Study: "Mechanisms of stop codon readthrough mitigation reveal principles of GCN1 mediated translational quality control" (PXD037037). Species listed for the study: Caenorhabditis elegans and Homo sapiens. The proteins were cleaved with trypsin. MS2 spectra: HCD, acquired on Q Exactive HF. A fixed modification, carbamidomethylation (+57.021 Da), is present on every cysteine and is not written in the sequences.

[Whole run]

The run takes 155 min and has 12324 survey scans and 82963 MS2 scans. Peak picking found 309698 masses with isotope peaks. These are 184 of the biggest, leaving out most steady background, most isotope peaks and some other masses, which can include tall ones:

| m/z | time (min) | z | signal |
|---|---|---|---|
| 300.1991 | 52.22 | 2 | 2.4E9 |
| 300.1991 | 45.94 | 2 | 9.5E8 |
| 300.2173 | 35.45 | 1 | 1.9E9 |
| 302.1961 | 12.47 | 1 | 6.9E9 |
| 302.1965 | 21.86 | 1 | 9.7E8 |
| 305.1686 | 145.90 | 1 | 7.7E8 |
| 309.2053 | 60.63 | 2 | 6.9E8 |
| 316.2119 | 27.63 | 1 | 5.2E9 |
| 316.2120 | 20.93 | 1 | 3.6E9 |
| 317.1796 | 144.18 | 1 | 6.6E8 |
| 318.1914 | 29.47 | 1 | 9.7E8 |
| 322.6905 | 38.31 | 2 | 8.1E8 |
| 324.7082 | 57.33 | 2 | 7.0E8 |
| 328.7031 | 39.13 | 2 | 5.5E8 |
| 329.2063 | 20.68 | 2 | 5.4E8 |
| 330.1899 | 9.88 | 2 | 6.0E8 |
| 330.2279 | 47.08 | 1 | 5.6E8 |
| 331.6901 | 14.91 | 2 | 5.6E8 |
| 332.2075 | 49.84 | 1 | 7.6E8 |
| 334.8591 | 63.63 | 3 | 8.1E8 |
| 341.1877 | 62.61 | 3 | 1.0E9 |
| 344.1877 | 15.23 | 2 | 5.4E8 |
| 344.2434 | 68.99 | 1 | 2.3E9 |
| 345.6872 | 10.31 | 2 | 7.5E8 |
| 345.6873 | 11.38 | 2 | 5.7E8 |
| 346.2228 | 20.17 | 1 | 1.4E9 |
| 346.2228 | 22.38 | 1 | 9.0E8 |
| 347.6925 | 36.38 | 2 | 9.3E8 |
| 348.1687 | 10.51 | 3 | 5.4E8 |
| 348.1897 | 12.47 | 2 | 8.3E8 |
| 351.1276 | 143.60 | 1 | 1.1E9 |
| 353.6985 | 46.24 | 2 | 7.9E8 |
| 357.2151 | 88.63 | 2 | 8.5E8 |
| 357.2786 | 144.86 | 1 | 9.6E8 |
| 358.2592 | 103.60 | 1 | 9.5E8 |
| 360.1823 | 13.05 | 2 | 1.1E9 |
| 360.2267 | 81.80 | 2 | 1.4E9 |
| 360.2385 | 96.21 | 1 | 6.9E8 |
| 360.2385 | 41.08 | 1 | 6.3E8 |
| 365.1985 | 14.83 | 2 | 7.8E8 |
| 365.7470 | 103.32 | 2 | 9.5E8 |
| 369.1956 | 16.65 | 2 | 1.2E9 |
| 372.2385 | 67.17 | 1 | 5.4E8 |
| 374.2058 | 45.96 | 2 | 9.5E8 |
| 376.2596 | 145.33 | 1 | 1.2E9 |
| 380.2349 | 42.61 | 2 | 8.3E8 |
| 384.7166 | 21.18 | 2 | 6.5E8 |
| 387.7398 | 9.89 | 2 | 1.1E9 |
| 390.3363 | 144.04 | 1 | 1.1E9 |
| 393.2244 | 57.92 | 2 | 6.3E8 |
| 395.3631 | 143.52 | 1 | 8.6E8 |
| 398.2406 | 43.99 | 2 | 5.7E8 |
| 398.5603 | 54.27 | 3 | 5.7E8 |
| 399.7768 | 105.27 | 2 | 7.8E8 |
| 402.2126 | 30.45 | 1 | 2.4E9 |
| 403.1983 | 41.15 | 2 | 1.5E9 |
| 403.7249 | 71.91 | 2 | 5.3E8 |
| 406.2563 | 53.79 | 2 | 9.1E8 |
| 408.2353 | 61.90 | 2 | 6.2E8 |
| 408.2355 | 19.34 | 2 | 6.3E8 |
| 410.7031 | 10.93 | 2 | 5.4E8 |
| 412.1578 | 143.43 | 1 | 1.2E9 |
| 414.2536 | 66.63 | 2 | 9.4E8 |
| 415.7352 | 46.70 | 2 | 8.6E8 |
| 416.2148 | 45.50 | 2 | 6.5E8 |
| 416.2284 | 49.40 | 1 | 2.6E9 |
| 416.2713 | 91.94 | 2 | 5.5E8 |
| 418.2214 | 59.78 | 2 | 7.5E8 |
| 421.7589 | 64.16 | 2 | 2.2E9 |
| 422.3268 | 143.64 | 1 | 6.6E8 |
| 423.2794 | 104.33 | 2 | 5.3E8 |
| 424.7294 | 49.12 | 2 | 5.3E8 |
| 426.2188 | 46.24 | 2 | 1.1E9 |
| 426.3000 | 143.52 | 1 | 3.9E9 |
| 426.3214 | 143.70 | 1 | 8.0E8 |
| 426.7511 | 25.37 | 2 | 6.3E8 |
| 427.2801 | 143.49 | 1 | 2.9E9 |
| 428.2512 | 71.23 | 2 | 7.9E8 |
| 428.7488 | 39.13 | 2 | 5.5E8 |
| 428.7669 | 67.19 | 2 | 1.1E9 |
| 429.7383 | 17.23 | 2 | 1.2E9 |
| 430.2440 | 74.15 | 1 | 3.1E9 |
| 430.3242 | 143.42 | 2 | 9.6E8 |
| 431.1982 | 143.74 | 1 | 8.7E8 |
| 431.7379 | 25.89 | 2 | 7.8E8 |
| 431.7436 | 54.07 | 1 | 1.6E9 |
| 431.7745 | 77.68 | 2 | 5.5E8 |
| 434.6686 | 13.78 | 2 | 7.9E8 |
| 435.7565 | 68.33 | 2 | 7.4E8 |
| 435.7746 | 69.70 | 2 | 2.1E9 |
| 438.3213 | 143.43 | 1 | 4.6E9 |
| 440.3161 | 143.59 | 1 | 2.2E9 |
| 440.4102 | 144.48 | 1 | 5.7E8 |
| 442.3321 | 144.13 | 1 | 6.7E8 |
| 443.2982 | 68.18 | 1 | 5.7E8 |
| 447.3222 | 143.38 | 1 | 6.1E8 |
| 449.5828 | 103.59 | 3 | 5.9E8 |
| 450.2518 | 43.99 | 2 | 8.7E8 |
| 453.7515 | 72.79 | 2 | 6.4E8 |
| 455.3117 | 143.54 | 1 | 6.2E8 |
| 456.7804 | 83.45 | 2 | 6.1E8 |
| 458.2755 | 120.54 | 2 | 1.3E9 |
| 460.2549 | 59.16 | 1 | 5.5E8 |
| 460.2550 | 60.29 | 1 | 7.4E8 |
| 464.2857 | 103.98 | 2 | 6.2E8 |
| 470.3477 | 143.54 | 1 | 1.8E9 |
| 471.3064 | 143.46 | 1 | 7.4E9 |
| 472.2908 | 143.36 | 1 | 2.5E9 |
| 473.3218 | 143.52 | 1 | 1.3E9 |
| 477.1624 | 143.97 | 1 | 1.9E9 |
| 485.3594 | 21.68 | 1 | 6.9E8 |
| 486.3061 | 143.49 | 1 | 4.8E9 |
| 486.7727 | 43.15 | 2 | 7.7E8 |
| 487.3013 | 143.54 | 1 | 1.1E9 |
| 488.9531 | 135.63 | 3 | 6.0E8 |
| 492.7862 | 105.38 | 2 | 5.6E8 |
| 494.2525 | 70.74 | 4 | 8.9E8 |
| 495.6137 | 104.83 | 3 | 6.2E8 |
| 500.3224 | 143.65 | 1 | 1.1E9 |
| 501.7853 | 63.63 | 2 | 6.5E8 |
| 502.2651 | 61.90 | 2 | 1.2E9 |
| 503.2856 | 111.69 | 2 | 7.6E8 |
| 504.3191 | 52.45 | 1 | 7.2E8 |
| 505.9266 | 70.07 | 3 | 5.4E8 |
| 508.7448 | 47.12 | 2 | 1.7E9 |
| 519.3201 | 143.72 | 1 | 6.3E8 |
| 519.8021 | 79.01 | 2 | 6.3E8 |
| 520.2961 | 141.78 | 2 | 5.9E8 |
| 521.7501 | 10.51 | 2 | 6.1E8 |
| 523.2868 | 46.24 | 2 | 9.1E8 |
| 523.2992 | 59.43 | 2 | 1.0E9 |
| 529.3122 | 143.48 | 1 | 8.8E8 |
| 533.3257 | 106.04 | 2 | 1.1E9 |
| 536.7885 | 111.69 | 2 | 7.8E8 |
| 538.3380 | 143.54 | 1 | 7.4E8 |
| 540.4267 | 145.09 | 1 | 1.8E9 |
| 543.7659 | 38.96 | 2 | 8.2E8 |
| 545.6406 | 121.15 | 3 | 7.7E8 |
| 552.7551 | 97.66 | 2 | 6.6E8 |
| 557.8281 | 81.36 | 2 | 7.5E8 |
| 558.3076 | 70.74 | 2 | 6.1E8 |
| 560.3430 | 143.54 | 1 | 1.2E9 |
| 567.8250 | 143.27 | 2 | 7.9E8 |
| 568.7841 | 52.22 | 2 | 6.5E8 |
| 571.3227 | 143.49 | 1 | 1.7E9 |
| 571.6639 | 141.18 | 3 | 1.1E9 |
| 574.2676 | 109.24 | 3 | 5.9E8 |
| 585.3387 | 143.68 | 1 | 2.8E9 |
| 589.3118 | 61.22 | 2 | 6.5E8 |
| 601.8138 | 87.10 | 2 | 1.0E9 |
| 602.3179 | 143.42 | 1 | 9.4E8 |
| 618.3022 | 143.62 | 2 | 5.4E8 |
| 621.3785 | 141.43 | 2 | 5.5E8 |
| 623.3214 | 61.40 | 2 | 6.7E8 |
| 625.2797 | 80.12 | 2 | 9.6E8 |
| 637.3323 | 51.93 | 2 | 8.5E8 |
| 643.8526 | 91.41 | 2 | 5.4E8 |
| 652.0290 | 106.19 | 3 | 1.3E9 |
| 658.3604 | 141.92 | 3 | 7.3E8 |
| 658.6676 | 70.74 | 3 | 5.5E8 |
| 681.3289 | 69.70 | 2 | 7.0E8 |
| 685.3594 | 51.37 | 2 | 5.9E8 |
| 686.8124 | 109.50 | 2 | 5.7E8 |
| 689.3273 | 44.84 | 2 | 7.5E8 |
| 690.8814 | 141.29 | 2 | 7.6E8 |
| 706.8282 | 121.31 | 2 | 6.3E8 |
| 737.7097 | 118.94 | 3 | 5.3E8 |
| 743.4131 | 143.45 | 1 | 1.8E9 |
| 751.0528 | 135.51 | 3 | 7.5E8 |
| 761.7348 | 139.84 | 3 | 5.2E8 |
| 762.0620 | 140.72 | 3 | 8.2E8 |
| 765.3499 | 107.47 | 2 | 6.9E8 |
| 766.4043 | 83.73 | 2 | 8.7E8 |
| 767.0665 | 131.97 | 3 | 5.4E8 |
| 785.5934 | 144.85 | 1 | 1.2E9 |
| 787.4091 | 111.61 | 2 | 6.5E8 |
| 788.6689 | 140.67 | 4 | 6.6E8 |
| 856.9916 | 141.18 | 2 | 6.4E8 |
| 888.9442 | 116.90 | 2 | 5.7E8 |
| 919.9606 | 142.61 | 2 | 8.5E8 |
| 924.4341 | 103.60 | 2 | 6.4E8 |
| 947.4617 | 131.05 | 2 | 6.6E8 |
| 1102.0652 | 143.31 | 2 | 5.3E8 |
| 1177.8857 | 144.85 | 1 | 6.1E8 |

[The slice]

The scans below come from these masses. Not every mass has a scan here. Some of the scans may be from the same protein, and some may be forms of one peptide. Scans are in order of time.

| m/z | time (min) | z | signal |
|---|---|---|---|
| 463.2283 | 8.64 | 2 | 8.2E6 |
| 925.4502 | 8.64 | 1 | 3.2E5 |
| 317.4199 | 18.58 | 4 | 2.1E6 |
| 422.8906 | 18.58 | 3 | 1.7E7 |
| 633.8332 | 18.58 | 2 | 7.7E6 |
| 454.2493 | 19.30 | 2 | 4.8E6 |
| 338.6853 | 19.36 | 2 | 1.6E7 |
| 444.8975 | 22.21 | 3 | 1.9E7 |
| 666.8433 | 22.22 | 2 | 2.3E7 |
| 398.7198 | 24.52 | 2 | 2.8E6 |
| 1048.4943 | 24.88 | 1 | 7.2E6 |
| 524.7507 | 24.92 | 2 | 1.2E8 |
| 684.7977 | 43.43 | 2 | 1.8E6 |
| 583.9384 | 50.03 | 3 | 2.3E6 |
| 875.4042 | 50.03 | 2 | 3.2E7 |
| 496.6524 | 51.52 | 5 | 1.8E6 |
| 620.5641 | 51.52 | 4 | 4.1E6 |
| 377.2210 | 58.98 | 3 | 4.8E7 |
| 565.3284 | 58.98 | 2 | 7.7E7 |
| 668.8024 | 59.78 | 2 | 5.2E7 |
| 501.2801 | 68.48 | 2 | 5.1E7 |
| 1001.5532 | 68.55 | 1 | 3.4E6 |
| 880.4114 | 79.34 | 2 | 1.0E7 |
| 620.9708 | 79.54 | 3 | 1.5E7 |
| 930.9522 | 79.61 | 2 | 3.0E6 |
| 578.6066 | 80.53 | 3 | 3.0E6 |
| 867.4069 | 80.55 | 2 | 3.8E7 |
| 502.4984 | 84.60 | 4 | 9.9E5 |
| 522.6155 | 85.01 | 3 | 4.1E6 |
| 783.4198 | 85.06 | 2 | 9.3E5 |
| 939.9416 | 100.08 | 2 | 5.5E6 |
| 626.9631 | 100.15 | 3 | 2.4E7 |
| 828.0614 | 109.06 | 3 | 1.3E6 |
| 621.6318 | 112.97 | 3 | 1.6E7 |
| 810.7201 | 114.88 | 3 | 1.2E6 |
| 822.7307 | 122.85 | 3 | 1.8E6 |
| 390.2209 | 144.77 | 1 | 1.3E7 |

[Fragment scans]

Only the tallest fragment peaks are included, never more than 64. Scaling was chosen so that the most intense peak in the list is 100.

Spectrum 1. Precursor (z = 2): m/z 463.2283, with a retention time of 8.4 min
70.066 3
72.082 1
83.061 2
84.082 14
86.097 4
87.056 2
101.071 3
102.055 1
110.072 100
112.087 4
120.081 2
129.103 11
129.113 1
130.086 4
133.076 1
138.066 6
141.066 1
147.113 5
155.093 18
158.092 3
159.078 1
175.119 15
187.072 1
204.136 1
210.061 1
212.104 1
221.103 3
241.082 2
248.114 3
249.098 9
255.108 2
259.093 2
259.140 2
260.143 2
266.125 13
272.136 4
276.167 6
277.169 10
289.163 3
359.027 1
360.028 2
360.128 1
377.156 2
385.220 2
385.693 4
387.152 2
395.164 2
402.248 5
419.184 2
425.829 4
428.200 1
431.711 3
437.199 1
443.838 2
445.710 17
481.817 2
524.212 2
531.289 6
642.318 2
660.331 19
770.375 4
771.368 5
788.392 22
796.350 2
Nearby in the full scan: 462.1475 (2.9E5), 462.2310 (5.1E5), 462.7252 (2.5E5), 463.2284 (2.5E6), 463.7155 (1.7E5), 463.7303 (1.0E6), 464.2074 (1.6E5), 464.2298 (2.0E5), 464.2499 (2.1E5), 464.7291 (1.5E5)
First choice: HQEEINR
Estimated confidence: confident
Alternatives: nothing close
Matched peaks: y(1) (175.119), y(2) (289.163), y(3) (402.248), y(4) (531.289), y(5) (660.331), y(6) (788.392), b(2) (266.125), b(3) (395.164), b(4) (524.212), y(1)-17 (158.092), y(2)-17 (272.136), y(3)-17 (385.220), y(5)-18 (642.318), y(6)-18 (770.375), y(6)-17 (771.368), y(6)-18(2+) (385.693), b(2)-18 (248.114), b(2)-17 (249.098), b(3)-18 (377.156), int(EE-18) (241.082), int(EE) (259.093), int(QEE) (387.152), immonium L/I (86.097), immonium N (87.056), immonium Q (101.071), immonium E (102.055), immonium H (110.072), immonium R-17 (112.087), immonium R (129.113)

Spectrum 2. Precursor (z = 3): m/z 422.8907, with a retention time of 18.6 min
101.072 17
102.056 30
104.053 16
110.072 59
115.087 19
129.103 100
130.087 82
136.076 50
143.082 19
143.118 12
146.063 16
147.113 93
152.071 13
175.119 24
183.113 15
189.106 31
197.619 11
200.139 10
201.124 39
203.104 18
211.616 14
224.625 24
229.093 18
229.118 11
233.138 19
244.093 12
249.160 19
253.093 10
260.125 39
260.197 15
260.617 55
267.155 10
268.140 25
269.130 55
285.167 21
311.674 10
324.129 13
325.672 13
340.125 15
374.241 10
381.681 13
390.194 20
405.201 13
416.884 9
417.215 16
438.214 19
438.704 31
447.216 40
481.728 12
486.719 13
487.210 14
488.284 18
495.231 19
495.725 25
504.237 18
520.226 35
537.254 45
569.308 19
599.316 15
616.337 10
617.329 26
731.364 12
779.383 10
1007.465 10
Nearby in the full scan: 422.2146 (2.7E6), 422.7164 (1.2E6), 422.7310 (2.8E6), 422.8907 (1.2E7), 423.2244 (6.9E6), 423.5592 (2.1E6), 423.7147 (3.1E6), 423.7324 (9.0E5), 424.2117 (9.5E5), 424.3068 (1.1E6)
First choice: QRHDLENNLK
Estimated confidence: confident
Alternatives: nothing close
Matched peaks: y(1) (147.113), y(2) (260.197), y(3) (374.241), y(4) (488.284), y(5) (617.329), b(2) (285.167), b(3)(2+) (211.616), b(4) (537.254), b(4)(2+) (269.130), b(5)(2+) (325.672), b(6) (779.383), b(6)(2+) (390.194), b(7)(2+) (447.216), b(8) (1007.465), b(8)(2+) (504.237), y(1)-18 (129.103), y(1)-17 (130.087), y(5)-18 (599.316), b(2)-18 (267.155), b(2)-17 (268.140), b(3)-17 (405.201), b(3)-17(2+) (203.104), b(4)-17 (520.226), b(4)-18(2+) (260.125), b(4)-17(2+) (260.617), b(6)-17(2+) (381.681), b(7)-18(2+) (438.214), b(7)-17(2+) (438.704), b(8)-18(2+) (495.231), b(8)-17(2+) (495.725), a(1) (101.072), precursor-18(3+) (416.884), precursor-17(3+) (417.215), int(DL-28) (201.124), int(NN) (229.093), int(DL) (229.118), int(EN) (244.093), int(HD) (253.093), immonium E (102.056), immonium H (110.072)

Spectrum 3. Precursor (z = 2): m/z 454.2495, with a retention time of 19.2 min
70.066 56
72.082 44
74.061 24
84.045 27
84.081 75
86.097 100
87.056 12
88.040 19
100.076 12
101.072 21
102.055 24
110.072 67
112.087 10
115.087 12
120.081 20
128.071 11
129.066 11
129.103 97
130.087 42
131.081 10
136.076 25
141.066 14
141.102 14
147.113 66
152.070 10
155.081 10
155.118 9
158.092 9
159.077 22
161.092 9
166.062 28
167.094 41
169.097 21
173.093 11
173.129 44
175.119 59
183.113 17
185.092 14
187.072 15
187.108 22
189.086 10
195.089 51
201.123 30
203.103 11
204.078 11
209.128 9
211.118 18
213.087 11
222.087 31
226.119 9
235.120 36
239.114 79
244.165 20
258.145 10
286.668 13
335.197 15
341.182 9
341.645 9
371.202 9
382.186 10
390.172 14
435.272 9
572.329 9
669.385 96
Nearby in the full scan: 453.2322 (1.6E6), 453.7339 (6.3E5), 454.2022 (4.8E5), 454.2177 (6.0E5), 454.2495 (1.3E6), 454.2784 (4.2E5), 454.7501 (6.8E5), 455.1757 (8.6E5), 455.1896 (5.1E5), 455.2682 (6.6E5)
First choice: THPHFIR
Estimated confidence: likely
Alternatives: nothing close
Matched peaks: y(1) (175.119), y(3) (435.272), y(4) (572.329), y(4)(2+) (286.668), y(5) (669.385), y(5)(2+) (335.197), b(2) (239.114), y(1)-17 (158.092), a(1) (74.061), a(2) (211.118), int(PHF) (382.186), immonium P (70.066), immonium L/I (86.097), immonium H (110.072), immonium R-17 (112.087), immonium F (120.081)

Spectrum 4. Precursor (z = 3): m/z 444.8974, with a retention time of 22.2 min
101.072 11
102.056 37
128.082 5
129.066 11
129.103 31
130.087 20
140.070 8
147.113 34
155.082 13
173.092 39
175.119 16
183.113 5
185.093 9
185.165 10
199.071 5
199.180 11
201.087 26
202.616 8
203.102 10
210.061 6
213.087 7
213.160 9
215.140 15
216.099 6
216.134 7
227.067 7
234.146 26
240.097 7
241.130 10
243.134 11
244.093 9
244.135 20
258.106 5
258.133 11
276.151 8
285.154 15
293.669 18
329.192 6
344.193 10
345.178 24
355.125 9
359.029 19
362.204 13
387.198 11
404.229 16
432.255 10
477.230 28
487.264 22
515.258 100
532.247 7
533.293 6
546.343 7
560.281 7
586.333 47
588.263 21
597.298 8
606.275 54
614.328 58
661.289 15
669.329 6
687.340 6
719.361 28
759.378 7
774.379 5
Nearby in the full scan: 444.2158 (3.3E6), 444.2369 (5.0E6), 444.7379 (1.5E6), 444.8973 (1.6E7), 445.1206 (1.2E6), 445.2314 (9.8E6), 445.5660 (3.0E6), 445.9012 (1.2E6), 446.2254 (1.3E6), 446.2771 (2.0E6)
First choice: TREQVLEDQSK
Estimated confidence: confident
Alternatives: nothing close
Matched peaks: y(1) (147.113), y(2) (234.146), y(3) (362.204), y(4) (477.230), y(5) (606.275), y(6) (719.361), b(3) (387.198), b(4) (515.258), b(4)(2+) (258.133), b(5) (614.328), y(1)-18 (129.103), y(1)-17 (130.087), y(2)-18 (216.134), y(3)-18 (344.193), y(3)-17 (345.178), y(3)-17(2+) (173.092), y(5)-18 (588.263), b(2)-17 (241.130), b(5)-17 (597.298), a(4) (487.264), a(5) (586.333), int(VL-28) (185.165), int(VL) (213.160), int(LE-28) (215.140), int(QS) (216.099), int(LE) (243.134), int(DQ) (244.093), immonium Q (101.072), immonium E (102.056)

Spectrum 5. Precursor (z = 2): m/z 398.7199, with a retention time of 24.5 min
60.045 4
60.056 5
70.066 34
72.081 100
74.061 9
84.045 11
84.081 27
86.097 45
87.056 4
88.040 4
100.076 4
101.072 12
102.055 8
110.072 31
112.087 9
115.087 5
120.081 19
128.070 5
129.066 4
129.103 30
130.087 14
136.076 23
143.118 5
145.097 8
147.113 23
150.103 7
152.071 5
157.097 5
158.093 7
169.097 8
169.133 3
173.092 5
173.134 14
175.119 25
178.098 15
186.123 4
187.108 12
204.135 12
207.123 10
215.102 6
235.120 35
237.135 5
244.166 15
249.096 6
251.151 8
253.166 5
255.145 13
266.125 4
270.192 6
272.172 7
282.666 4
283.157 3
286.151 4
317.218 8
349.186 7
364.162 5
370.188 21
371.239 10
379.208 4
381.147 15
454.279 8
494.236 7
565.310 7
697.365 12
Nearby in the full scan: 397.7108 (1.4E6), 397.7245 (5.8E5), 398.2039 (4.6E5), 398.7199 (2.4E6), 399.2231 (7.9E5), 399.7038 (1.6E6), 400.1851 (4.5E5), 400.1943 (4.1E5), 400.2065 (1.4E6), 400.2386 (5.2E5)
First choice: VDQHLGK
Estimated confidence: confident
Alternatives: nothing close
Matched peaks: y(1) (147.113), y(2) (204.135), y(3) (317.218), y(4) (454.279), y(6) (697.365), y(6)(2+) (349.186), b(2) (215.102), y(1)-18 (129.103), y(1)-17 (130.087), y(2)-18 (186.123), y(5)-17 (565.310), y(5)-17(2+) (283.157), a(2) (187.108), int(QHL) (379.208), int(DQHL) (494.236), immonium V (72.081), immonium Q-17 (84.045), immonium K-17 (84.081), immonium L/I (86.097), immonium D (88.040), immonium Q (101.072), immonium H (110.072)

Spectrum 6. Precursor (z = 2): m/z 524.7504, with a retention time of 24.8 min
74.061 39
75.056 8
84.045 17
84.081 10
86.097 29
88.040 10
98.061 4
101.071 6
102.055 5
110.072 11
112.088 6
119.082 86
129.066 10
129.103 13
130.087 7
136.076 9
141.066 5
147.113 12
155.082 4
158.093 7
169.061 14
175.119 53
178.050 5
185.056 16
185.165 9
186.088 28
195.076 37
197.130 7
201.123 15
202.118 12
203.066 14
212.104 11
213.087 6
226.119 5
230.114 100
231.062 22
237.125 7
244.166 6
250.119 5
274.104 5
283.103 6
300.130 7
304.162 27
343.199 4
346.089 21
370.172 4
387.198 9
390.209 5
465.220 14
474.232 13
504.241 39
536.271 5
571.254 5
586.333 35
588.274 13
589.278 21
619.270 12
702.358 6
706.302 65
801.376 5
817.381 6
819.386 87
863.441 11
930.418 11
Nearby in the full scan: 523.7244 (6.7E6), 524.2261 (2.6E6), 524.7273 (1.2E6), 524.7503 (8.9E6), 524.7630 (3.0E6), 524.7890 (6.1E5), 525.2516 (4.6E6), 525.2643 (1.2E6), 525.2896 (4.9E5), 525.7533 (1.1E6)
First choice: TQLSDAEER
Estimated confidence: confident
Alternatives: nothing close
Matched peaks: y(1) (175.119), y(2) (304.162), y(4) (504.241), y(5) (619.270), y(6) (706.302), y(7) (819.386), b(2) (230.114), b(3) (343.199), y(1)-17 (158.093), y(7)-18 (801.376), y(8)-17 (930.418), y(8)-18(2+) (465.220), b(2)-18 (212.104), b(2)-17 (213.087), a(1) (74.061), a(2) (202.118), int(SD-18) (185.056), int(LS) (201.123), int(SD) (203.066), int(SDA) (274.104), immonium E-18 (84.045), immonium L/I (86.097), immonium D (88.040), immonium Q (101.071), immonium E (102.055), immonium R-17 (112.088)
Probably co-isolated: DDDLNSPDR (2+, m/z 523.72): b(2) (231.062), b(3) (346.089), y(3) (387.198), y(4) (474.232), y(5) (588.274)

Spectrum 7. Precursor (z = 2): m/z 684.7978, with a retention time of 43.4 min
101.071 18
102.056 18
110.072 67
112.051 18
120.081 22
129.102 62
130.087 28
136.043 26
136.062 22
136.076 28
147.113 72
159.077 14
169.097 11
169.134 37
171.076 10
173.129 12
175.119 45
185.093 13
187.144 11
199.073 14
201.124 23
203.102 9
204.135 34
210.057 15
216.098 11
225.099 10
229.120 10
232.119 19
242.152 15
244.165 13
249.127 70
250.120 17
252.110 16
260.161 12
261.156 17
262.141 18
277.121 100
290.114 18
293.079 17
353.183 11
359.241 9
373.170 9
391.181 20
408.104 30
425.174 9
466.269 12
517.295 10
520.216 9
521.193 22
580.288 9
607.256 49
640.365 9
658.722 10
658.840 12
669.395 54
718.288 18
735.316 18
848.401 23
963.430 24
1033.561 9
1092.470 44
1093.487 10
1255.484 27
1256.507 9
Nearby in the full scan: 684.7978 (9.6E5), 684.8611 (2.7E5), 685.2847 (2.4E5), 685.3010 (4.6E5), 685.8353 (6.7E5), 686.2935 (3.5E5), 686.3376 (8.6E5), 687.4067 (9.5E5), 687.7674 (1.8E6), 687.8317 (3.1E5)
First choice: LM[Dioxidation]EDLQSEEDK
Estimated confidence: probable
Alternatives: nothing close
Matched peaks: y(1) (147.113), y(2) (262.141), y(3) (391.181), y(4) (520.216), y(5) (607.256), y(6) (735.316), y(7) (848.401), y(8) (963.430), y(9) (1092.470), y(10) (1255.484), b(2) (277.121), b(4) (521.193), y(1)-18 (129.102), y(1)-17 (130.087), y(3)-18 (373.170), y(6)-17 (718.288), a(2) (249.127), int(M[Dioxidation]ED) (408.104), immonium Q (101.071), immonium E (102.056)

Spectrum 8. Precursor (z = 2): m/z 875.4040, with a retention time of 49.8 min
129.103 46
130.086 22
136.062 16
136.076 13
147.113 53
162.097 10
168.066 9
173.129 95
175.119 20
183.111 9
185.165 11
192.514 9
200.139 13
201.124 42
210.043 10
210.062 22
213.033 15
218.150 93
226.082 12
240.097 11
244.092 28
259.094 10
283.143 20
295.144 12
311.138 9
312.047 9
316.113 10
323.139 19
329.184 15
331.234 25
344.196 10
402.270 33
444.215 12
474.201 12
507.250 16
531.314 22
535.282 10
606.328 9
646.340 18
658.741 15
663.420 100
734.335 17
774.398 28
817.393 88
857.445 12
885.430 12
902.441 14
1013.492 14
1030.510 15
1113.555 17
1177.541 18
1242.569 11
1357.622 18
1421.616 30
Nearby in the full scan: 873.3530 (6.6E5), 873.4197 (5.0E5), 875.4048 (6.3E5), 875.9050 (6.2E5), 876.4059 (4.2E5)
First choice: SLQDEM[Oxidation]QQQDEAIAK
Estimated confidence: confident
Alternatives: nothing close
Matched peaks: y(1) (147.113), y(2) (218.150), y(3) (331.234), y(4) (402.270), y(5) (531.314), y(6) (646.340), y(7) (774.398), y(8) (902.441), y(9) (1030.510), y(10) (1177.541), y(12) (1421.616), b(2) (201.124), b(3) (329.184), b(4) (444.215), y(1)-18 (129.103), y(1)-17 (130.086), y(2)-18 (200.139), y(8)-17 (885.430), y(9)-17 (1013.492), y(9)-17(2+) (507.250), y(10)-64 (1113.555), y(12)-64 (1357.622), b(2)-18 (183.111), a(2) (173.129), int(QD) (244.092), int(DEA) (316.113)

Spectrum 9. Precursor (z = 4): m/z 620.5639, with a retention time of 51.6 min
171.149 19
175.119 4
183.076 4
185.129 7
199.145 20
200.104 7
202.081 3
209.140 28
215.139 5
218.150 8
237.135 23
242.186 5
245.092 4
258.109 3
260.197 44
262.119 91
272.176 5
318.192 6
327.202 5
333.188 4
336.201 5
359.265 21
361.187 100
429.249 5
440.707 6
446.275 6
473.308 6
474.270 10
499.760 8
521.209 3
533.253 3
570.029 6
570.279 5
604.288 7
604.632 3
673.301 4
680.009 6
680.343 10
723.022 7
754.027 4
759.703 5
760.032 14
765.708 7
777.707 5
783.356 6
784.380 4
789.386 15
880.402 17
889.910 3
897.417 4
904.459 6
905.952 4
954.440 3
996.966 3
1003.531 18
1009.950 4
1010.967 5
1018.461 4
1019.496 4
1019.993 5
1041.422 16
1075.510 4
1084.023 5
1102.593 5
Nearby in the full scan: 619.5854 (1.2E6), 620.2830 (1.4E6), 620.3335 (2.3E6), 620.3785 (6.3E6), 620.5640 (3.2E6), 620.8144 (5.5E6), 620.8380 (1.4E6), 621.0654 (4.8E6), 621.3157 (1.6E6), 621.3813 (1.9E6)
First choice: IAQENIDESGRQRHDLENNLK
Estimated confidence: probable
Alternatives: nothing close
Matched peaks: y(2) (260.197), y(15)(2+) (905.952), y(17)(2+) (1019.496), y(17)(3+) (680.009), y(18)(2+) (1084.023), y(18)(3+) (723.022), y(19)(3+) (765.708), y(20)(3+) (789.386), b(2) (185.129), b(7) (784.380), y(2)-18 (242.186), y(15)-17(2+) (897.417), y(18)-17(2+) (1075.510), y(17)(3+) 13C (680.343), y(17)(2+) 13C (1019.993)

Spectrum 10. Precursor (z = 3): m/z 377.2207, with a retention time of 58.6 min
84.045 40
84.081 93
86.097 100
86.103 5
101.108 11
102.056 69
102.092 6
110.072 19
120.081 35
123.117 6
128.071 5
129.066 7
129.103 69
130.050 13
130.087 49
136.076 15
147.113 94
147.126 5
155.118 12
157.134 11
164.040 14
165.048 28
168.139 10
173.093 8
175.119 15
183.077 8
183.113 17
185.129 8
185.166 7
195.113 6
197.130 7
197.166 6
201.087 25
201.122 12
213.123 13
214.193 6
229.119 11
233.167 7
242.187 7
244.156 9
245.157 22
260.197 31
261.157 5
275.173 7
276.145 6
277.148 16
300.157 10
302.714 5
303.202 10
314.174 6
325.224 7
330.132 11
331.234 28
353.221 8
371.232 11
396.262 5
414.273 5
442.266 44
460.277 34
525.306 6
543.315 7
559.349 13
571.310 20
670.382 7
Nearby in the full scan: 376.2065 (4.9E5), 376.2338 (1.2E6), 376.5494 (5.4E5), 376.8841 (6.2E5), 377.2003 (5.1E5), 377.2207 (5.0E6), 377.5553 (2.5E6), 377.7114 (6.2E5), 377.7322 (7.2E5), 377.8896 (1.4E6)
First choice: KIEAEVEALK
Estimated confidence: confident
Alternatives: nothing close
Matched peaks: y(1) (147.113), y(2) (260.197), y(3) (331.234), y(4) (460.277), y(5) (559.349), b(2) (242.187), b(3) (371.232), b(4) (442.266), b(5) (571.310), b(6) (670.382), y(1)-18 (129.103), y(1)-17 (130.087), b(3)-18 (353.221), b(4)-17(2+) (213.123), a(1) (101.108), a(2) (214.193), a(4) (414.273), a(5) (543.315), int(AL-28) (157.134), int(EA-28) (173.093), int(EA-18) (183.077), int(AL) (185.129), int(EA) (201.087), int(EV-28) (201.122), int(EV) (229.119), int(AEV) (300.157), int(IEA) (314.174), int(EAE) (330.132), immonium E-18 (84.045), immonium K-17 (84.081), immonium L/I (86.097), immonium E (102.056)

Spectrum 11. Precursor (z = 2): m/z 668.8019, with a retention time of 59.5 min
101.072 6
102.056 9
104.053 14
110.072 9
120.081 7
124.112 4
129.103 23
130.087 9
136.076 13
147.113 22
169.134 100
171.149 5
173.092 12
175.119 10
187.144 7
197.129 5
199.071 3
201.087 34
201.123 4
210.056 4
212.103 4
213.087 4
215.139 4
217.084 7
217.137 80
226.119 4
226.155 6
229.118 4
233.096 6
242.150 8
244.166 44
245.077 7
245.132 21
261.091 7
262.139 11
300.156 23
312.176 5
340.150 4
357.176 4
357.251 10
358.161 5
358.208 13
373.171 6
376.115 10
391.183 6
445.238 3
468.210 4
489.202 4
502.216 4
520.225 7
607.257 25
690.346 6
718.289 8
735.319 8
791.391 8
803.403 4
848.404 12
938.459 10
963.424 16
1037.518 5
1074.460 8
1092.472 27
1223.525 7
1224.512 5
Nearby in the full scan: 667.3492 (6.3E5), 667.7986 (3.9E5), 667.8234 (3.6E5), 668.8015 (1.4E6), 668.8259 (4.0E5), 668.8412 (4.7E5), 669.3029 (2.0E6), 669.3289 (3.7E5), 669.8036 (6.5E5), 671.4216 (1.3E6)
Against scan 7, the neutral mass is about 31.99 Da lighter. Recurring here: scan 7's y(2), y(3), y(4), y(5), y(6), y(7), y(8) and y(9). Shifted by that mass: that scan's b(2) to 245.132, b(4) to 489.202.
First choice: LMEDLQSEEDK
Estimated confidence: confident
Alternatives: nothing close
Matched peaks: y(1) (147.113), y(2) (262.139), y(3) (391.183), y(4) (520.225), y(5) (607.257), y(6) (735.319), y(7) (848.404), y(8) (963.424), y(9) (1092.472), y(10) (1223.525), b(2) (245.132), b(4) (489.202), y(1)-18 (129.103), y(1)-17 (130.087), y(3)-18 (373.171), y(4)-18 (502.216), y(6)-17 (718.289), y(9)-18 (1074.460), a(2) (217.137), int(EDL-18) (340.150), int(DLQ) (357.176), int(EDL) (358.161), int(MED) (376.115), immonium Q (101.072), immonium E (102.056), immonium M (104.053)

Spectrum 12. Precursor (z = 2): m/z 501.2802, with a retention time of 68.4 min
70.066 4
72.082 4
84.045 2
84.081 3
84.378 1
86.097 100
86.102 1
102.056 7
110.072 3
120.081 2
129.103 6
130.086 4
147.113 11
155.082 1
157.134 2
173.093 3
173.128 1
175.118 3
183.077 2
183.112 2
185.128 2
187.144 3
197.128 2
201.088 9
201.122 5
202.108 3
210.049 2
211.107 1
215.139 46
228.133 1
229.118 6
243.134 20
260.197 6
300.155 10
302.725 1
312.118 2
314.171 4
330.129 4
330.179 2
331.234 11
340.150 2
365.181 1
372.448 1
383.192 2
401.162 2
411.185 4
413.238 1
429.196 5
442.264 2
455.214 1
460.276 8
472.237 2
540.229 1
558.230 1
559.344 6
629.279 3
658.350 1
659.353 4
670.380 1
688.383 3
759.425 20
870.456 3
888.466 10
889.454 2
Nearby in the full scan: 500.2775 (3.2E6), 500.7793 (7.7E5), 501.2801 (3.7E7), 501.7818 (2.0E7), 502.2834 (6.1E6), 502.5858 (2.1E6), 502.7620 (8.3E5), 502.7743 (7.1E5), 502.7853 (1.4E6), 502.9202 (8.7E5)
Relative to scan 10, this peptide measures about 128.09 Da lighter. Recurring here: that scan's y(1), y(2), y(3), y(4) and y(5). Shifted by that mass: scan 10's b(3) to 243.134 (b(2) here), b(4) to 314.171 (b(3) here).
First choice: IEAEVEALK
Estimated confidence: confident
Alternatives: nothing close
Matched peaks: y(1) (147.113), y(2) (260.197), y(3) (331.234), y(4) (460.276), y(5) (559.344), y(6) (688.383), y(7) (759.425), y(8) (888.466), b(2) (243.134), b(3) (314.171), y(1)-18 (129.103), y(1)-17 (130.086), y(4)-18 (442.264), y(6)-18 (670.380), y(8)-18 (870.456), a(2) (215.139), int(AL-28) (157.134), int(EA-28) (173.093), int(EA-18) (183.077), int(AL) (185.128), int(EA) (201.088), int(EV-28) (201.122), int(EV-18) (211.107), int(EV) (229.118), int(AEV) (300.155), int(EAE-18) (312.118), int(EAE) (330.129), int(VEAL) (413.238), int(EAEV) (429.196), immonium V (72.082), immonium E-18 (84.045), immonium K-17 (84.081), immonium L/I (86.097), immonium E (102.056)

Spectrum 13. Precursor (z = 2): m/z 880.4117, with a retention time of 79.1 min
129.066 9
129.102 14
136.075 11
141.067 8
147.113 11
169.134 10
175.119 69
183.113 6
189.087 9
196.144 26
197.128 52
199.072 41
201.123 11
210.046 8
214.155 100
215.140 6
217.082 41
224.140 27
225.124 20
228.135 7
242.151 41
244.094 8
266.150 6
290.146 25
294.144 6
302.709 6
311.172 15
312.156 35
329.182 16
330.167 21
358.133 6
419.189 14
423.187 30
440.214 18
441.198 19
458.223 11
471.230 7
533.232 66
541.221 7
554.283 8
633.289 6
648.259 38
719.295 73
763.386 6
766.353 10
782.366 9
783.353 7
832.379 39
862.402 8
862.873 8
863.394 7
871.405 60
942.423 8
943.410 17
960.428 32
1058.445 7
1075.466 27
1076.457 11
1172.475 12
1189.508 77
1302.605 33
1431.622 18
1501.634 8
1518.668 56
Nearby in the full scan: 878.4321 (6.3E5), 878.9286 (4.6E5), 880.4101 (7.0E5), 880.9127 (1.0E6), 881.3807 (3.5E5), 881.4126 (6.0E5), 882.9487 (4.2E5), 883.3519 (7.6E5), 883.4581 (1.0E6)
First choice: QLSELNDQLADNEDR
Estimated confidence: confident
Alternatives: nothing close
Matched peaks: y(1) (175.119), y(2) (290.146), y(3) (419.189), y(4) (533.232), y(5) (648.259), y(6) (719.295), y(7) (832.379), y(9) (1075.466), y(10) (1189.508), y(13) (1518.668), b(2) (242.151), b(3) (329.182), b(4) (458.223), y(8)-18 (942.423), y(8)-17 (943.410), y(9)-17 (1058.445), y(10)-17 (1172.475), y(13)-17 (1501.634), b(2)-18 (224.140), b(2)-17 (225.124), b(3)-18 (311.172), b(3)-17 (312.156), b(4)-18 (440.214), b(4)-17 (441.198), b(5)-17 (554.283), b(7)-18 (782.366), b(7)-17 (783.353), a(2) (214.155), precursor-18(2+) (871.405), int(LS-18) (183.113), int(SE-28) (189.087), int(SE-18) (199.072), int(LS) (201.123), int(SE) (217.082), int(LN) (228.135), int(DQ) (244.094), int(LSE) (330.167), int(NDQ) (358.133)

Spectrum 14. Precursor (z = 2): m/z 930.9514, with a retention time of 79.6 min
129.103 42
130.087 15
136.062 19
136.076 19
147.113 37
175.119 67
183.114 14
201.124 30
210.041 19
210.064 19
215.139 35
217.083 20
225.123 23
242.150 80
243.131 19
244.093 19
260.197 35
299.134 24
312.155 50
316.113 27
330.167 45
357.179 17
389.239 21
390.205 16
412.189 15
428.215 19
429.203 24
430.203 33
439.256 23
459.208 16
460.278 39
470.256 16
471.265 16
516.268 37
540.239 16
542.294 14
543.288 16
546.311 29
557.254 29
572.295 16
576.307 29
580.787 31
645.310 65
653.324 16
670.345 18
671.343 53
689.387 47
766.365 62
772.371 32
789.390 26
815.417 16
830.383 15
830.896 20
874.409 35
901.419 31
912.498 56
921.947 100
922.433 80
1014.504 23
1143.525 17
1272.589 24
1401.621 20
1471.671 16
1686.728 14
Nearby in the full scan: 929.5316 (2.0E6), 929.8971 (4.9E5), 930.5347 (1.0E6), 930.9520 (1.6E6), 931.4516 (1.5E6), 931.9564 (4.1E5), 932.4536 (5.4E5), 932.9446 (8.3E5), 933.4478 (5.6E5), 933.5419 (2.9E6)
First choice: ISELEEELENERQSR
Estimated confidence: confident
Alternatives: nothing close
Matched peaks: y(1) (175.119), y(3) (390.205), y(4) (546.311), y(6) (789.390), y(8)(2+) (516.268), y(9)(2+) (580.787), y(10)(2+) (645.310), y(12)(2+) (766.365), y(13)(2+) (830.896), y(14)(2+) (874.409), b(2) (201.124), b(3) (330.167), b(5) (572.295), b(7) (830.383), b(12) (1471.671), y(6)-17 (772.371), y(7)-17 (901.419), y(8)-17 (1014.504), y(9)-17 (1143.525), y(10)-17 (1272.589), y(11)-17 (1401.621), b(2)-18 (183.114), b(3)-18 (312.155), precursor-18(2+) (921.947), precursor-17(2+) (922.433), int(SE) (217.083), int(EN) (244.093), int(LEN) (357.179), int(SELE) (459.208)

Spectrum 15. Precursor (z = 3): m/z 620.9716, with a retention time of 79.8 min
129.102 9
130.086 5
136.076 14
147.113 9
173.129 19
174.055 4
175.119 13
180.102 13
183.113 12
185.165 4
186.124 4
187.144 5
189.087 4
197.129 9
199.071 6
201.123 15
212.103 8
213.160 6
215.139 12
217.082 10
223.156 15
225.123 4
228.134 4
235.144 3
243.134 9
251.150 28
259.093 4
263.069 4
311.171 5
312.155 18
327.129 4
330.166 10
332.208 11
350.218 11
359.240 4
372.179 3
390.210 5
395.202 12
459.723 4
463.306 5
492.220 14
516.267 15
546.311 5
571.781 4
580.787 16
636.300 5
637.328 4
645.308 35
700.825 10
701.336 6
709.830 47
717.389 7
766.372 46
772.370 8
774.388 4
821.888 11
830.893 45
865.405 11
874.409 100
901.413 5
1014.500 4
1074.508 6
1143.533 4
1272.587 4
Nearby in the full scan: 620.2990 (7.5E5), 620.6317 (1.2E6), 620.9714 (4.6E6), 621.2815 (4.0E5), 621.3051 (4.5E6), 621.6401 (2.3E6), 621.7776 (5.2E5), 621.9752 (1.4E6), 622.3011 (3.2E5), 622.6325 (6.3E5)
Same neutral mass as scan 14, in a different charge state and at about the same time. Shared peaks include that scan's y(3), y(4), y(8)(2+), y(9)(2+), y(10)(2+), y(12)(2+), y(13)(2+) and y(14)(2+).
First choice: ISELEEELENERQSR
Estimated confidence: confident
Alternatives: nothing close
Matched peaks: y(1) (175.119), y(3) (390.210), y(4) (546.311), y(6)(2+) (395.202), y(7)(2+) (459.723), y(8)(2+) (516.267), y(9)(2+) (580.787), y(10)(2+) (645.308), y(11)(2+) (709.830), y(12)(2+) (766.372), y(13)(2+) (830.893), y(14)(2+) (874.409), b(2) (201.123), b(3) (330.166), b(6) (701.336), y(6)-17 (772.370), y(7)-17 (901.413), y(8)-17 (1014.500), y(9)-17 (1143.533), y(9)-18(2+) (571.781), y(10)-17 (1272.587), y(10)-18(2+) (636.300), y(11)-18(2+) (700.825), y(13)-18(2+) (821.888), y(14)-18(2+) (865.405), b(2)-18 (183.113), b(3)-18 (312.155), a(2) (173.129), int(SE-28) (189.087), int(SE-18) (199.071), int(EL-28) (215.139), int(SE) (217.082), int(EL-18) (225.123), int(EL) (243.134), int(EE) (259.093), int(ELE) (372.179)

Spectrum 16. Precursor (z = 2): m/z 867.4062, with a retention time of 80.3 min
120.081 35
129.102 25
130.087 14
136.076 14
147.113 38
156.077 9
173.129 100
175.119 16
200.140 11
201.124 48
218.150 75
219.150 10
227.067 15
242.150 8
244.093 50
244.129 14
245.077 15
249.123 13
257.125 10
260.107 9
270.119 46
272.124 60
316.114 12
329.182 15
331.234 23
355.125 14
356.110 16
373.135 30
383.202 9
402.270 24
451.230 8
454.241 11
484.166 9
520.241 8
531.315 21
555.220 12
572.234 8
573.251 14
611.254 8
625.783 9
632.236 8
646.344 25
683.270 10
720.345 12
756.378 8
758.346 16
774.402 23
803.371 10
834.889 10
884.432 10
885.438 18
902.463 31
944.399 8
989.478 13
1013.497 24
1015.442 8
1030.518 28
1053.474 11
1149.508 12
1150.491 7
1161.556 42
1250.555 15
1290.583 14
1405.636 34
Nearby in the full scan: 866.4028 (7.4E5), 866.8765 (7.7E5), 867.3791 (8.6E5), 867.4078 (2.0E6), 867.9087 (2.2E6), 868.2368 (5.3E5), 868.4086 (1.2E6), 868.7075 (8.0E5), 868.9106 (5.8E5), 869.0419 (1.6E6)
Relative to scan 8, the neutral mass is about 16.00 Da lighter. Recurring here: that scan's y(1), y(2), y(3), y(4), y(5), y(6), y(7) and y(9). Shifted by that mass: that scan's y(10) to 1161.556, y(12) to 1405.636.
First choice: SLQDEMQQQDEAIAK
Estimated confidence: confident
Alternatives: nothing close
Matched peaks: y(1) (147.113), y(2) (218.150), y(3) (331.234), y(4) (402.270), y(5) (531.315), y(6) (646.344), y(7) (774.402), y(8) (902.463), y(9) (1030.518), y(10) (1161.556), y(11) (1290.583), y(12) (1405.636), b(2) (201.124), b(3) (329.182), b(5) (573.251), y(1)-18 (129.102), y(1)-17 (130.087), y(2)-18 (200.140), y(7)-18 (756.378), y(8)-17 (885.438), y(9)-17 (1013.497), y(13)-18(2+) (758.346), a(2) (173.129), int(DE-18) (227.067), int(LQ) (242.150), int(QD) (244.093), int(DE) (245.077), int(QQ) (257.125), int(MQ) (260.107), int(DEA) (316.114), int(QDE-18) (355.125), int(QDE) (373.135)

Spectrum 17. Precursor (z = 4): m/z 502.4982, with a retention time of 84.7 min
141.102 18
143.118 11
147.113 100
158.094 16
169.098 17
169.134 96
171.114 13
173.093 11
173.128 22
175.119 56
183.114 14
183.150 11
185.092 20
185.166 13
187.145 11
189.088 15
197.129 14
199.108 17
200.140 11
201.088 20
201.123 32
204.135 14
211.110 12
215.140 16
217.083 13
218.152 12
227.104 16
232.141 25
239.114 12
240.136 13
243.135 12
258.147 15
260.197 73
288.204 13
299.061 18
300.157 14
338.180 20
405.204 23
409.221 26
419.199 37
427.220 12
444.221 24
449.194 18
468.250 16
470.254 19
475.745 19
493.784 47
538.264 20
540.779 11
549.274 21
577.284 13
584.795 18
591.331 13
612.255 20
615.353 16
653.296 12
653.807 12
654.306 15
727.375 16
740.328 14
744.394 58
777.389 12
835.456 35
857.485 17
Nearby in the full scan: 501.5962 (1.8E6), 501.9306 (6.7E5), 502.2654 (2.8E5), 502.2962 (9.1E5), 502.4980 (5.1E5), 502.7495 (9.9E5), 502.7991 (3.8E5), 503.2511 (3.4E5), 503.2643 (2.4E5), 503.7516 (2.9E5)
First choice: KTEM[Oxidation]PPHLFAVSDEAYR
Estimated confidence: confident
Alternatives: nothing close
Matched peaks: y(1) (175.119), y(2) (338.180), y(3) (409.221), y(4) (538.264), y(5) (653.296), y(6) (740.328), b(7)(2+) (419.199), b(8)(2+) (475.745), b(9)(2+) (549.274), b(10)(2+) (584.795), y(1)-17 (158.094), y(10)-17(2+) (577.284)

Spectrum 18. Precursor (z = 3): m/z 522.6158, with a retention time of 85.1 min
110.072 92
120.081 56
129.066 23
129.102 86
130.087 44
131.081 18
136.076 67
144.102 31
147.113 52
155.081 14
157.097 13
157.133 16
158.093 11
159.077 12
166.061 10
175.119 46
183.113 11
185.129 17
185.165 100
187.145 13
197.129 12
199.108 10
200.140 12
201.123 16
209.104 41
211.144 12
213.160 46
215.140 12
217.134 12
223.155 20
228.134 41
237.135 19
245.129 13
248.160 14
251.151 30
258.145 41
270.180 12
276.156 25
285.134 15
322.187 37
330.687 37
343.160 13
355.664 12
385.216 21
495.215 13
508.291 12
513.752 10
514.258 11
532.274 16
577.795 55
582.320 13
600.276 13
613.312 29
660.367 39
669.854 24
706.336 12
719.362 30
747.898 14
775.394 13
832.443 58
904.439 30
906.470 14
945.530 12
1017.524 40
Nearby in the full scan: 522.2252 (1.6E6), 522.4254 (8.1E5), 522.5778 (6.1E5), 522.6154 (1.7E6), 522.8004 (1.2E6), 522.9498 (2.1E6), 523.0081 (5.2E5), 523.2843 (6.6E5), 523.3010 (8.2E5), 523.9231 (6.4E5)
First choice: AGVLAHLEDIRDEK
Estimated confidence: confident
Alternatives: nothing close
Matched peaks: y(1) (147.113), y(2) (276.156), y(5) (660.367), y(5)(2+) (330.687), y(6) (775.394), y(7) (904.439), y(8) (1017.524), y(9)(2+) (577.795), y(10)(2+) (613.312), y(11)(2+) (669.854), y(13)(2+) (747.898), b(2) (129.066), b(3) (228.134), b(9) (906.470), y(1)-18 (129.102), y(1)-17 (130.087), y(2)-18 (258.145), a(3) (200.140), int(GVL) (270.180), int(LAH) (322.187), int(DIR) (385.216), immonium H (110.072)

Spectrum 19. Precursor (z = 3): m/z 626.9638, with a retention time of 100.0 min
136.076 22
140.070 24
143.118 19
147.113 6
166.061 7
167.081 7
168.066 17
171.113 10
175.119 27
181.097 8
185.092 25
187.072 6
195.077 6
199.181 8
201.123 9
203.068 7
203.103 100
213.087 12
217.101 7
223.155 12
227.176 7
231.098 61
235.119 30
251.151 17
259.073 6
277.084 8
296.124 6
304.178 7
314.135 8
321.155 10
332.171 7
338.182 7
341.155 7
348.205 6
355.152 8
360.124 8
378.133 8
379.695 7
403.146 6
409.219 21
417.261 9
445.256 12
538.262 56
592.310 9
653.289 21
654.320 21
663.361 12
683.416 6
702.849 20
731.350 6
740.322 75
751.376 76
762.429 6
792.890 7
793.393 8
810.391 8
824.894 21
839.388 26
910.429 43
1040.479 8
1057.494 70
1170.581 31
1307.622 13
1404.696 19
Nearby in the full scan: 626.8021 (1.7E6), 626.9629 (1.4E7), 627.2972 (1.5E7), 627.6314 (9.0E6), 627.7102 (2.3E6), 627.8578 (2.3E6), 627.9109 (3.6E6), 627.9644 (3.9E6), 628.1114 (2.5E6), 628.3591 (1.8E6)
Relative to scan 17, this peptide measures about 128.09 Da lighter. Recurring here: that scan's y(1), y(2), y(3), y(4), y(5) and y(6). Moved by the same mass, divided by the ion's charge: scan 17's b(7)(2+) to 355.152 (b(6)(2+) here).
First choice: TEM[Oxidation]PPHLFAVSDEAYR
Estimated confidence: confident
Alternatives: nothing close
Matched peaks: y(1) (175.119), y(2) (338.182), y(3) (409.219), y(4) (538.262), y(5) (653.289), y(6) (740.322), y(7) (839.388), y(8) (910.429), y(9) (1057.494), y(10) (1170.581), y(11)(2+) (654.320), y(12) (1404.696), y(12)(2+) (702.849), y(13)(2+) (751.376), y(14)(2+) (824.894), b(2) (231.098), b(3) (378.133), b(6)(2+) (355.152), b(9) (1040.479), y(2)-17 (321.155), y(14)-64(2+) (792.890), b(2)-18 (213.087), b(3)-64 (314.135), b(3)-18 (360.124), a(2) (203.103), int(AV-28) (143.118), int(AV) (171.113), int(SD) (203.068), int(HL-28) (223.155), int(PH) (235.119), int(HL) (251.151), int(EM[Oxidation]-18) (259.073), int(EM[Oxidation]) (277.084), int(PPH) (332.171), int(PHL) (348.205), int(SDEA) (403.146), int(PPHL) (445.256), int(PPHLFA) (663.361), immonium Y (136.076), y(14)-64(2+) 13C (793.393)

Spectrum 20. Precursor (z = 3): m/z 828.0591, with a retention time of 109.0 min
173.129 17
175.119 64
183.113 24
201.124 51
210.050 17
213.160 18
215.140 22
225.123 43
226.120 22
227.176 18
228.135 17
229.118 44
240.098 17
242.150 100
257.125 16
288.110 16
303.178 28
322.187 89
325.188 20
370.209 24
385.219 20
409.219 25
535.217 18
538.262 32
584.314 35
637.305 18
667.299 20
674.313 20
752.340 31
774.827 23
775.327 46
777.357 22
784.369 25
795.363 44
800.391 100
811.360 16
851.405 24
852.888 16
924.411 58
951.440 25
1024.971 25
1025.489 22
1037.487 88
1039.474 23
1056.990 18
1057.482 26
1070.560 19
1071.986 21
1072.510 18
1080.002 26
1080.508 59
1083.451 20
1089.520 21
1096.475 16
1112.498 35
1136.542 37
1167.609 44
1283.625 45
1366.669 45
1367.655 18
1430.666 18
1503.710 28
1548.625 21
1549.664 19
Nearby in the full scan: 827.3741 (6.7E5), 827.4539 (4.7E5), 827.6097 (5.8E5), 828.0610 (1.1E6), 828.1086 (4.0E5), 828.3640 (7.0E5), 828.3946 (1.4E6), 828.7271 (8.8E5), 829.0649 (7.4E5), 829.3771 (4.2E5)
First choice: LQQFFNHHM[Oxidation]FVLEQEEYAR
Estimated confidence: confident
Alternatives: nothing close
Matched peaks: y(1) (175.119), y(3) (409.219), y(4) (538.262), y(5) (667.299), y(6) (795.363), y(7) (924.411), y(8) (1037.487), y(10) (1283.625), y(11) (1430.666), y(12)(2+) (784.369), y(13)(2+) (852.888), y(16)(2+) (1056.990), b(2) (242.150), b(3) (370.209), y(6)-18 (777.357), y(11)-64 (1366.669), y(17)-17(2+) (1112.498), b(2)-17 (225.123)

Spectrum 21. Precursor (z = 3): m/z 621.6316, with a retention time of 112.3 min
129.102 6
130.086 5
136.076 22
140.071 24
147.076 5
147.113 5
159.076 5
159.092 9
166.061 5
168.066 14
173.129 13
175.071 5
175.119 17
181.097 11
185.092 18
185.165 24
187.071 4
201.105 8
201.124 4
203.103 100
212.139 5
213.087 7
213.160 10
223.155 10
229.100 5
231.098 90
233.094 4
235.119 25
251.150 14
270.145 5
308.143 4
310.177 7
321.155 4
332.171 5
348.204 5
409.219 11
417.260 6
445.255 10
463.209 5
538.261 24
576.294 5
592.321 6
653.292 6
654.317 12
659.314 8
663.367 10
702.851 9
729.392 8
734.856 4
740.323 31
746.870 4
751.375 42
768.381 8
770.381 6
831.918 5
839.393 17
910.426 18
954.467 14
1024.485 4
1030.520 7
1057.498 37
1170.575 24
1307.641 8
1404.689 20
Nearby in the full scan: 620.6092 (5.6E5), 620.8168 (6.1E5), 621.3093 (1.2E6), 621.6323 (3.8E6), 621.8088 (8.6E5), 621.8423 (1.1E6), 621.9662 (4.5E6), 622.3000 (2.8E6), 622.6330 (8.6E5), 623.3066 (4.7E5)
Compared with scan 19, the neutral mass is about 16.00 Da lighter. Recurring here: that scan's y(7), y(8), y(9), y(10), y(11)(2+), y(12), y(12)(2+) and y(13)(2+). Moved by the same mass: that scan's b(9) to 1024.485.
First choice: TEMPPHLFAVSDEAYR
Estimated confidence: confident
Alternatives: nothing close
Matched peaks: y(1) (175.119), y(3) (409.219), y(4) (538.261), y(5) (653.292), y(6) (740.323), y(7) (839.393), y(8) (910.426), y(9) (1057.498), y(10) (1170.575), y(11) (1307.641), y(11)(2+) (654.317), y(12) (1404.689), y(12)(2+) (702.851), y(13)(2+) (751.375), b(2) (231.098), b(9) (1024.485), y(2)-17 (321.155), b(2)-18 (213.087), a(2) (203.103), int(MP-28) (201.105), int(HL-28) (223.155), int(MP) (229.100), int(PH) (235.119), int(HL) (251.150), int(PPH) (332.171), int(PHL) (348.204), int(PPHL) (445.255), int(MPPH) (463.209), int(PPHLF) (592.321), immonium Y (136.076)

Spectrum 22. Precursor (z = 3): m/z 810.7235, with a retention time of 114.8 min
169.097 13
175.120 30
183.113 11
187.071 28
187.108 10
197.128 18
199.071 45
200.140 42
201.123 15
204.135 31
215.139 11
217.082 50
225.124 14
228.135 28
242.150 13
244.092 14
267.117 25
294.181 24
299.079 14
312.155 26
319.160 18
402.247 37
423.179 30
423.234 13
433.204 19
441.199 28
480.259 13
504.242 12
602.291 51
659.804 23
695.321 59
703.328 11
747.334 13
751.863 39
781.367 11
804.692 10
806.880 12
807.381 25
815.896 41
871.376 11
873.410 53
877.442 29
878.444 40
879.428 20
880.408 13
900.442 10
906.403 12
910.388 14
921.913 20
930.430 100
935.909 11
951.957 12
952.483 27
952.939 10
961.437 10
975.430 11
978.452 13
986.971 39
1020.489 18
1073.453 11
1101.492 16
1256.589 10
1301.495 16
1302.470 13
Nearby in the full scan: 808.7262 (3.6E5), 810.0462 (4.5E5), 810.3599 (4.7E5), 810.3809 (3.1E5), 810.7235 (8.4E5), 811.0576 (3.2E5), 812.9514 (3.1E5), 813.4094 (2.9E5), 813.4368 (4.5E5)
First choice: QLSELNDQLADNEDRTADVQR
Estimated confidence: confident
Alternatives: nothing close
Matched peaks: y(1) (175.120), y(3) (402.247), y(7)(2+) (423.234), y(10)(2+) (602.291), y(11)(2+) (659.804), y(12)(2+) (695.321), y(13)(2+) (751.863), y(14)(2+) (815.896), y(15)(2+) (873.410), y(16)(2+) (930.430), y(17)(2+) (986.971), b(2) (242.150), y(14)-17(2+) (807.381), y(17)-17(2+) (978.452), b(2)-17 (225.124), b(3)-17 (312.155), b(4)-17 (441.199), int(LS-18) (183.113), int(AD) (187.071), int(SE-18) (199.071), int(LN-28) (200.140), int(LS) (201.123), int(SE) (217.082), int(LN) (228.135), int(DQ) (244.092)

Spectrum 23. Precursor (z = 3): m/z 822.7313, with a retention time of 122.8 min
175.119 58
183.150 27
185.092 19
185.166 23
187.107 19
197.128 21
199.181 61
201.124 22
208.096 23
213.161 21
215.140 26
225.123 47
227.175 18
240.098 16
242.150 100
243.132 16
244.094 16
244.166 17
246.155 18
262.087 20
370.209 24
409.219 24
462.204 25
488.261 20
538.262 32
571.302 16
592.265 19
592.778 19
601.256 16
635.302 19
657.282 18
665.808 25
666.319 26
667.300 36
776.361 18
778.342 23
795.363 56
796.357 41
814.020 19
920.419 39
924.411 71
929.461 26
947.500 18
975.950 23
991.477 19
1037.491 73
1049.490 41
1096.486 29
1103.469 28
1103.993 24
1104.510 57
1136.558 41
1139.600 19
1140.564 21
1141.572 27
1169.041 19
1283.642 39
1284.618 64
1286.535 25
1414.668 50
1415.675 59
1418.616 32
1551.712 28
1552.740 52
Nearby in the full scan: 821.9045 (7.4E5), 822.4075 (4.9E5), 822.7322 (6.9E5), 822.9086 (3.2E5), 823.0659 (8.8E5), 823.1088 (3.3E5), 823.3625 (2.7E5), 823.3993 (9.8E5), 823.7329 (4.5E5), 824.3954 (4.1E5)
Compared with scan 20, this peptide measures about 15.98 Da lighter. Recurring here: scan 20's b(3), y(1), y(3), y(4), y(5), y(6), y(7) and y(8). Shifted by that mass, divided by the ion's charge: scan 20's y(11) to 1414.668, y(12)(2+) to 776.361.
First choice: LQQFFNHHMFVLEQEEYAR
Estimated confidence: confident
Alternatives: nothing close
Matched peaks: y(1) (175.119), y(2) (246.155), y(3) (409.219), y(4) (538.262), y(5) (667.300), y(6) (795.363), y(7) (924.411), y(8) (1037.491), y(9) (1136.558), y(11) (1414.668), y(12) (1551.712), y(12)(2+) (776.361), b(2) (242.150), b(3) (370.209), b(10)(2+) (665.808), y(6)-17 (778.342), y(17)-17(2+) (1104.510), b(2)-17 (225.123), int(VL-28) (185.166), int(VL) (213.161), int(LE-28) (215.140), int(LE) (243.132), y(11) 13C (1415.675)

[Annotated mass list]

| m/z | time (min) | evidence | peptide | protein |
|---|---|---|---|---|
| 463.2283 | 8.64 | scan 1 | HQEEINR | unc-54 |
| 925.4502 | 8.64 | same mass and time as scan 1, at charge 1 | HQEEINR | unc-54 |
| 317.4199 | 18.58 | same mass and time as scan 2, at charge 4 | QRHDLENNLK | unc-54 |
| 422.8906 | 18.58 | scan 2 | QRHDLENNLK | unc-54 |
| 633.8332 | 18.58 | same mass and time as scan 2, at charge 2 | QRHDLENNLK | unc-54 |
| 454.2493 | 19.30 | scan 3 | THPHFIR (uncertain) | unc-54 (or a close relative), if the peptide is right |
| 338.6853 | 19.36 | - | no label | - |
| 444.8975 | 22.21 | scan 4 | TREQVLEDQSK | unc-54 |
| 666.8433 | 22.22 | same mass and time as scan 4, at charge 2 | TREQVLEDQSK | unc-54 |
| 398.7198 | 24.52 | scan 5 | VDQHLGK | unc-54 |
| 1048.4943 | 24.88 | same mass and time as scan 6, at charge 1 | TQLSDAEER | unc-54 |
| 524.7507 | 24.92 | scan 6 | TQLSDAEER | unc-54 |
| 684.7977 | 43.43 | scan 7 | LM[Dioxidation]EDLQSEEDK | unc-54 |
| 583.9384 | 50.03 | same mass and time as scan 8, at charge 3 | SLQDEM[Oxidation]QQQDEAIAK | unc-54 |
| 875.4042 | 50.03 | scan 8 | SLQDEM[Oxidation]QQQDEAIAK | unc-54 |
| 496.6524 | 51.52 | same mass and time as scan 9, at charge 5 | IAQENIDESGRQRHDLENNLK | unc-54 |
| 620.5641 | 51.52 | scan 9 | IAQENIDESGRQRHDLENNLK | unc-54 |
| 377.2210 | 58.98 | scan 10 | KIEAEVEALK | unc-54 |
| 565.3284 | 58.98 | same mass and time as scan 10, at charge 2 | KIEAEVEALK | unc-54 |
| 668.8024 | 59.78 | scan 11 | LMEDLQSEEDK | unc-54 |
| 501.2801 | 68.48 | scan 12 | IEAEVEALK | unc-54 |
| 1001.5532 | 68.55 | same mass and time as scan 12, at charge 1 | IEAEVEALK | unc-54 |
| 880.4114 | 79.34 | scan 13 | QLSELNDQLADNEDR | unc-54 |
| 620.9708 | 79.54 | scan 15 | ISELEEELENERQSR | unc-54 |
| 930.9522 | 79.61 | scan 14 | ISELEEELENERQSR | unc-54 |
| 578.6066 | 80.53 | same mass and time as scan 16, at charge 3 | SLQDEMQQQDEAIAK | unc-54 |
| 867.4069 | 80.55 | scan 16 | SLQDEMQQQDEAIAK | unc-54 |
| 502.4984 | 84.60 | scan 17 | KTEM[Oxidation]PPHLFAVSDEAYR | unc-54 |
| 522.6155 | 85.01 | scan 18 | AGVLAHLEDIRDEK | unc-54 |
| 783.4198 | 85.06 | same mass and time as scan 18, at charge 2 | AGVLAHLEDIRDEK | unc-54 |
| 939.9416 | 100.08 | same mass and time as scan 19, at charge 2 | TEM[Oxidation]PPHLFAVSDEAYR | unc-54 (or a close relative) |
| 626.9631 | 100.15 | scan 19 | TEM[Oxidation]PPHLFAVSDEAYR | unc-54 (or a close relative) |
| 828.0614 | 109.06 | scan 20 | LQQFFNHHM[Oxidation]FVLEQEEYAR | unc-54 (or a close relative) |
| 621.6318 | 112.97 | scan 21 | TEMPPHLFAVSDEAYR | unc-54 (or a close relative) |
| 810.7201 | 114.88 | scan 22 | QLSELNDQLADNEDRTADVQR | unc-54 |
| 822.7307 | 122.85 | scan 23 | LQQFFNHHMFVLEQEEYAR | unc-54 (or a close relative) |
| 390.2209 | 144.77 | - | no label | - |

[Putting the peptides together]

- Scans 1, 2, 4, 5, 6, 7, 8, 9, 10, 11, 12, 13, 14, 15, 16, 17, 18, 19, 20, 21, 22 and 23: 17 peptides of Myosin-4 (unc-54, P02566). These scans cover residues 15-25, 143-159, 484-502, 552-558, 776-789, 905-913, 927-947, 951-960, 986-1000, 1007-1013, 1015-1025, 1070-1090 and 1124-1138 of its 1963 residues. 2 of the peptides could also come from a close relative. Scan 3 may belong here too.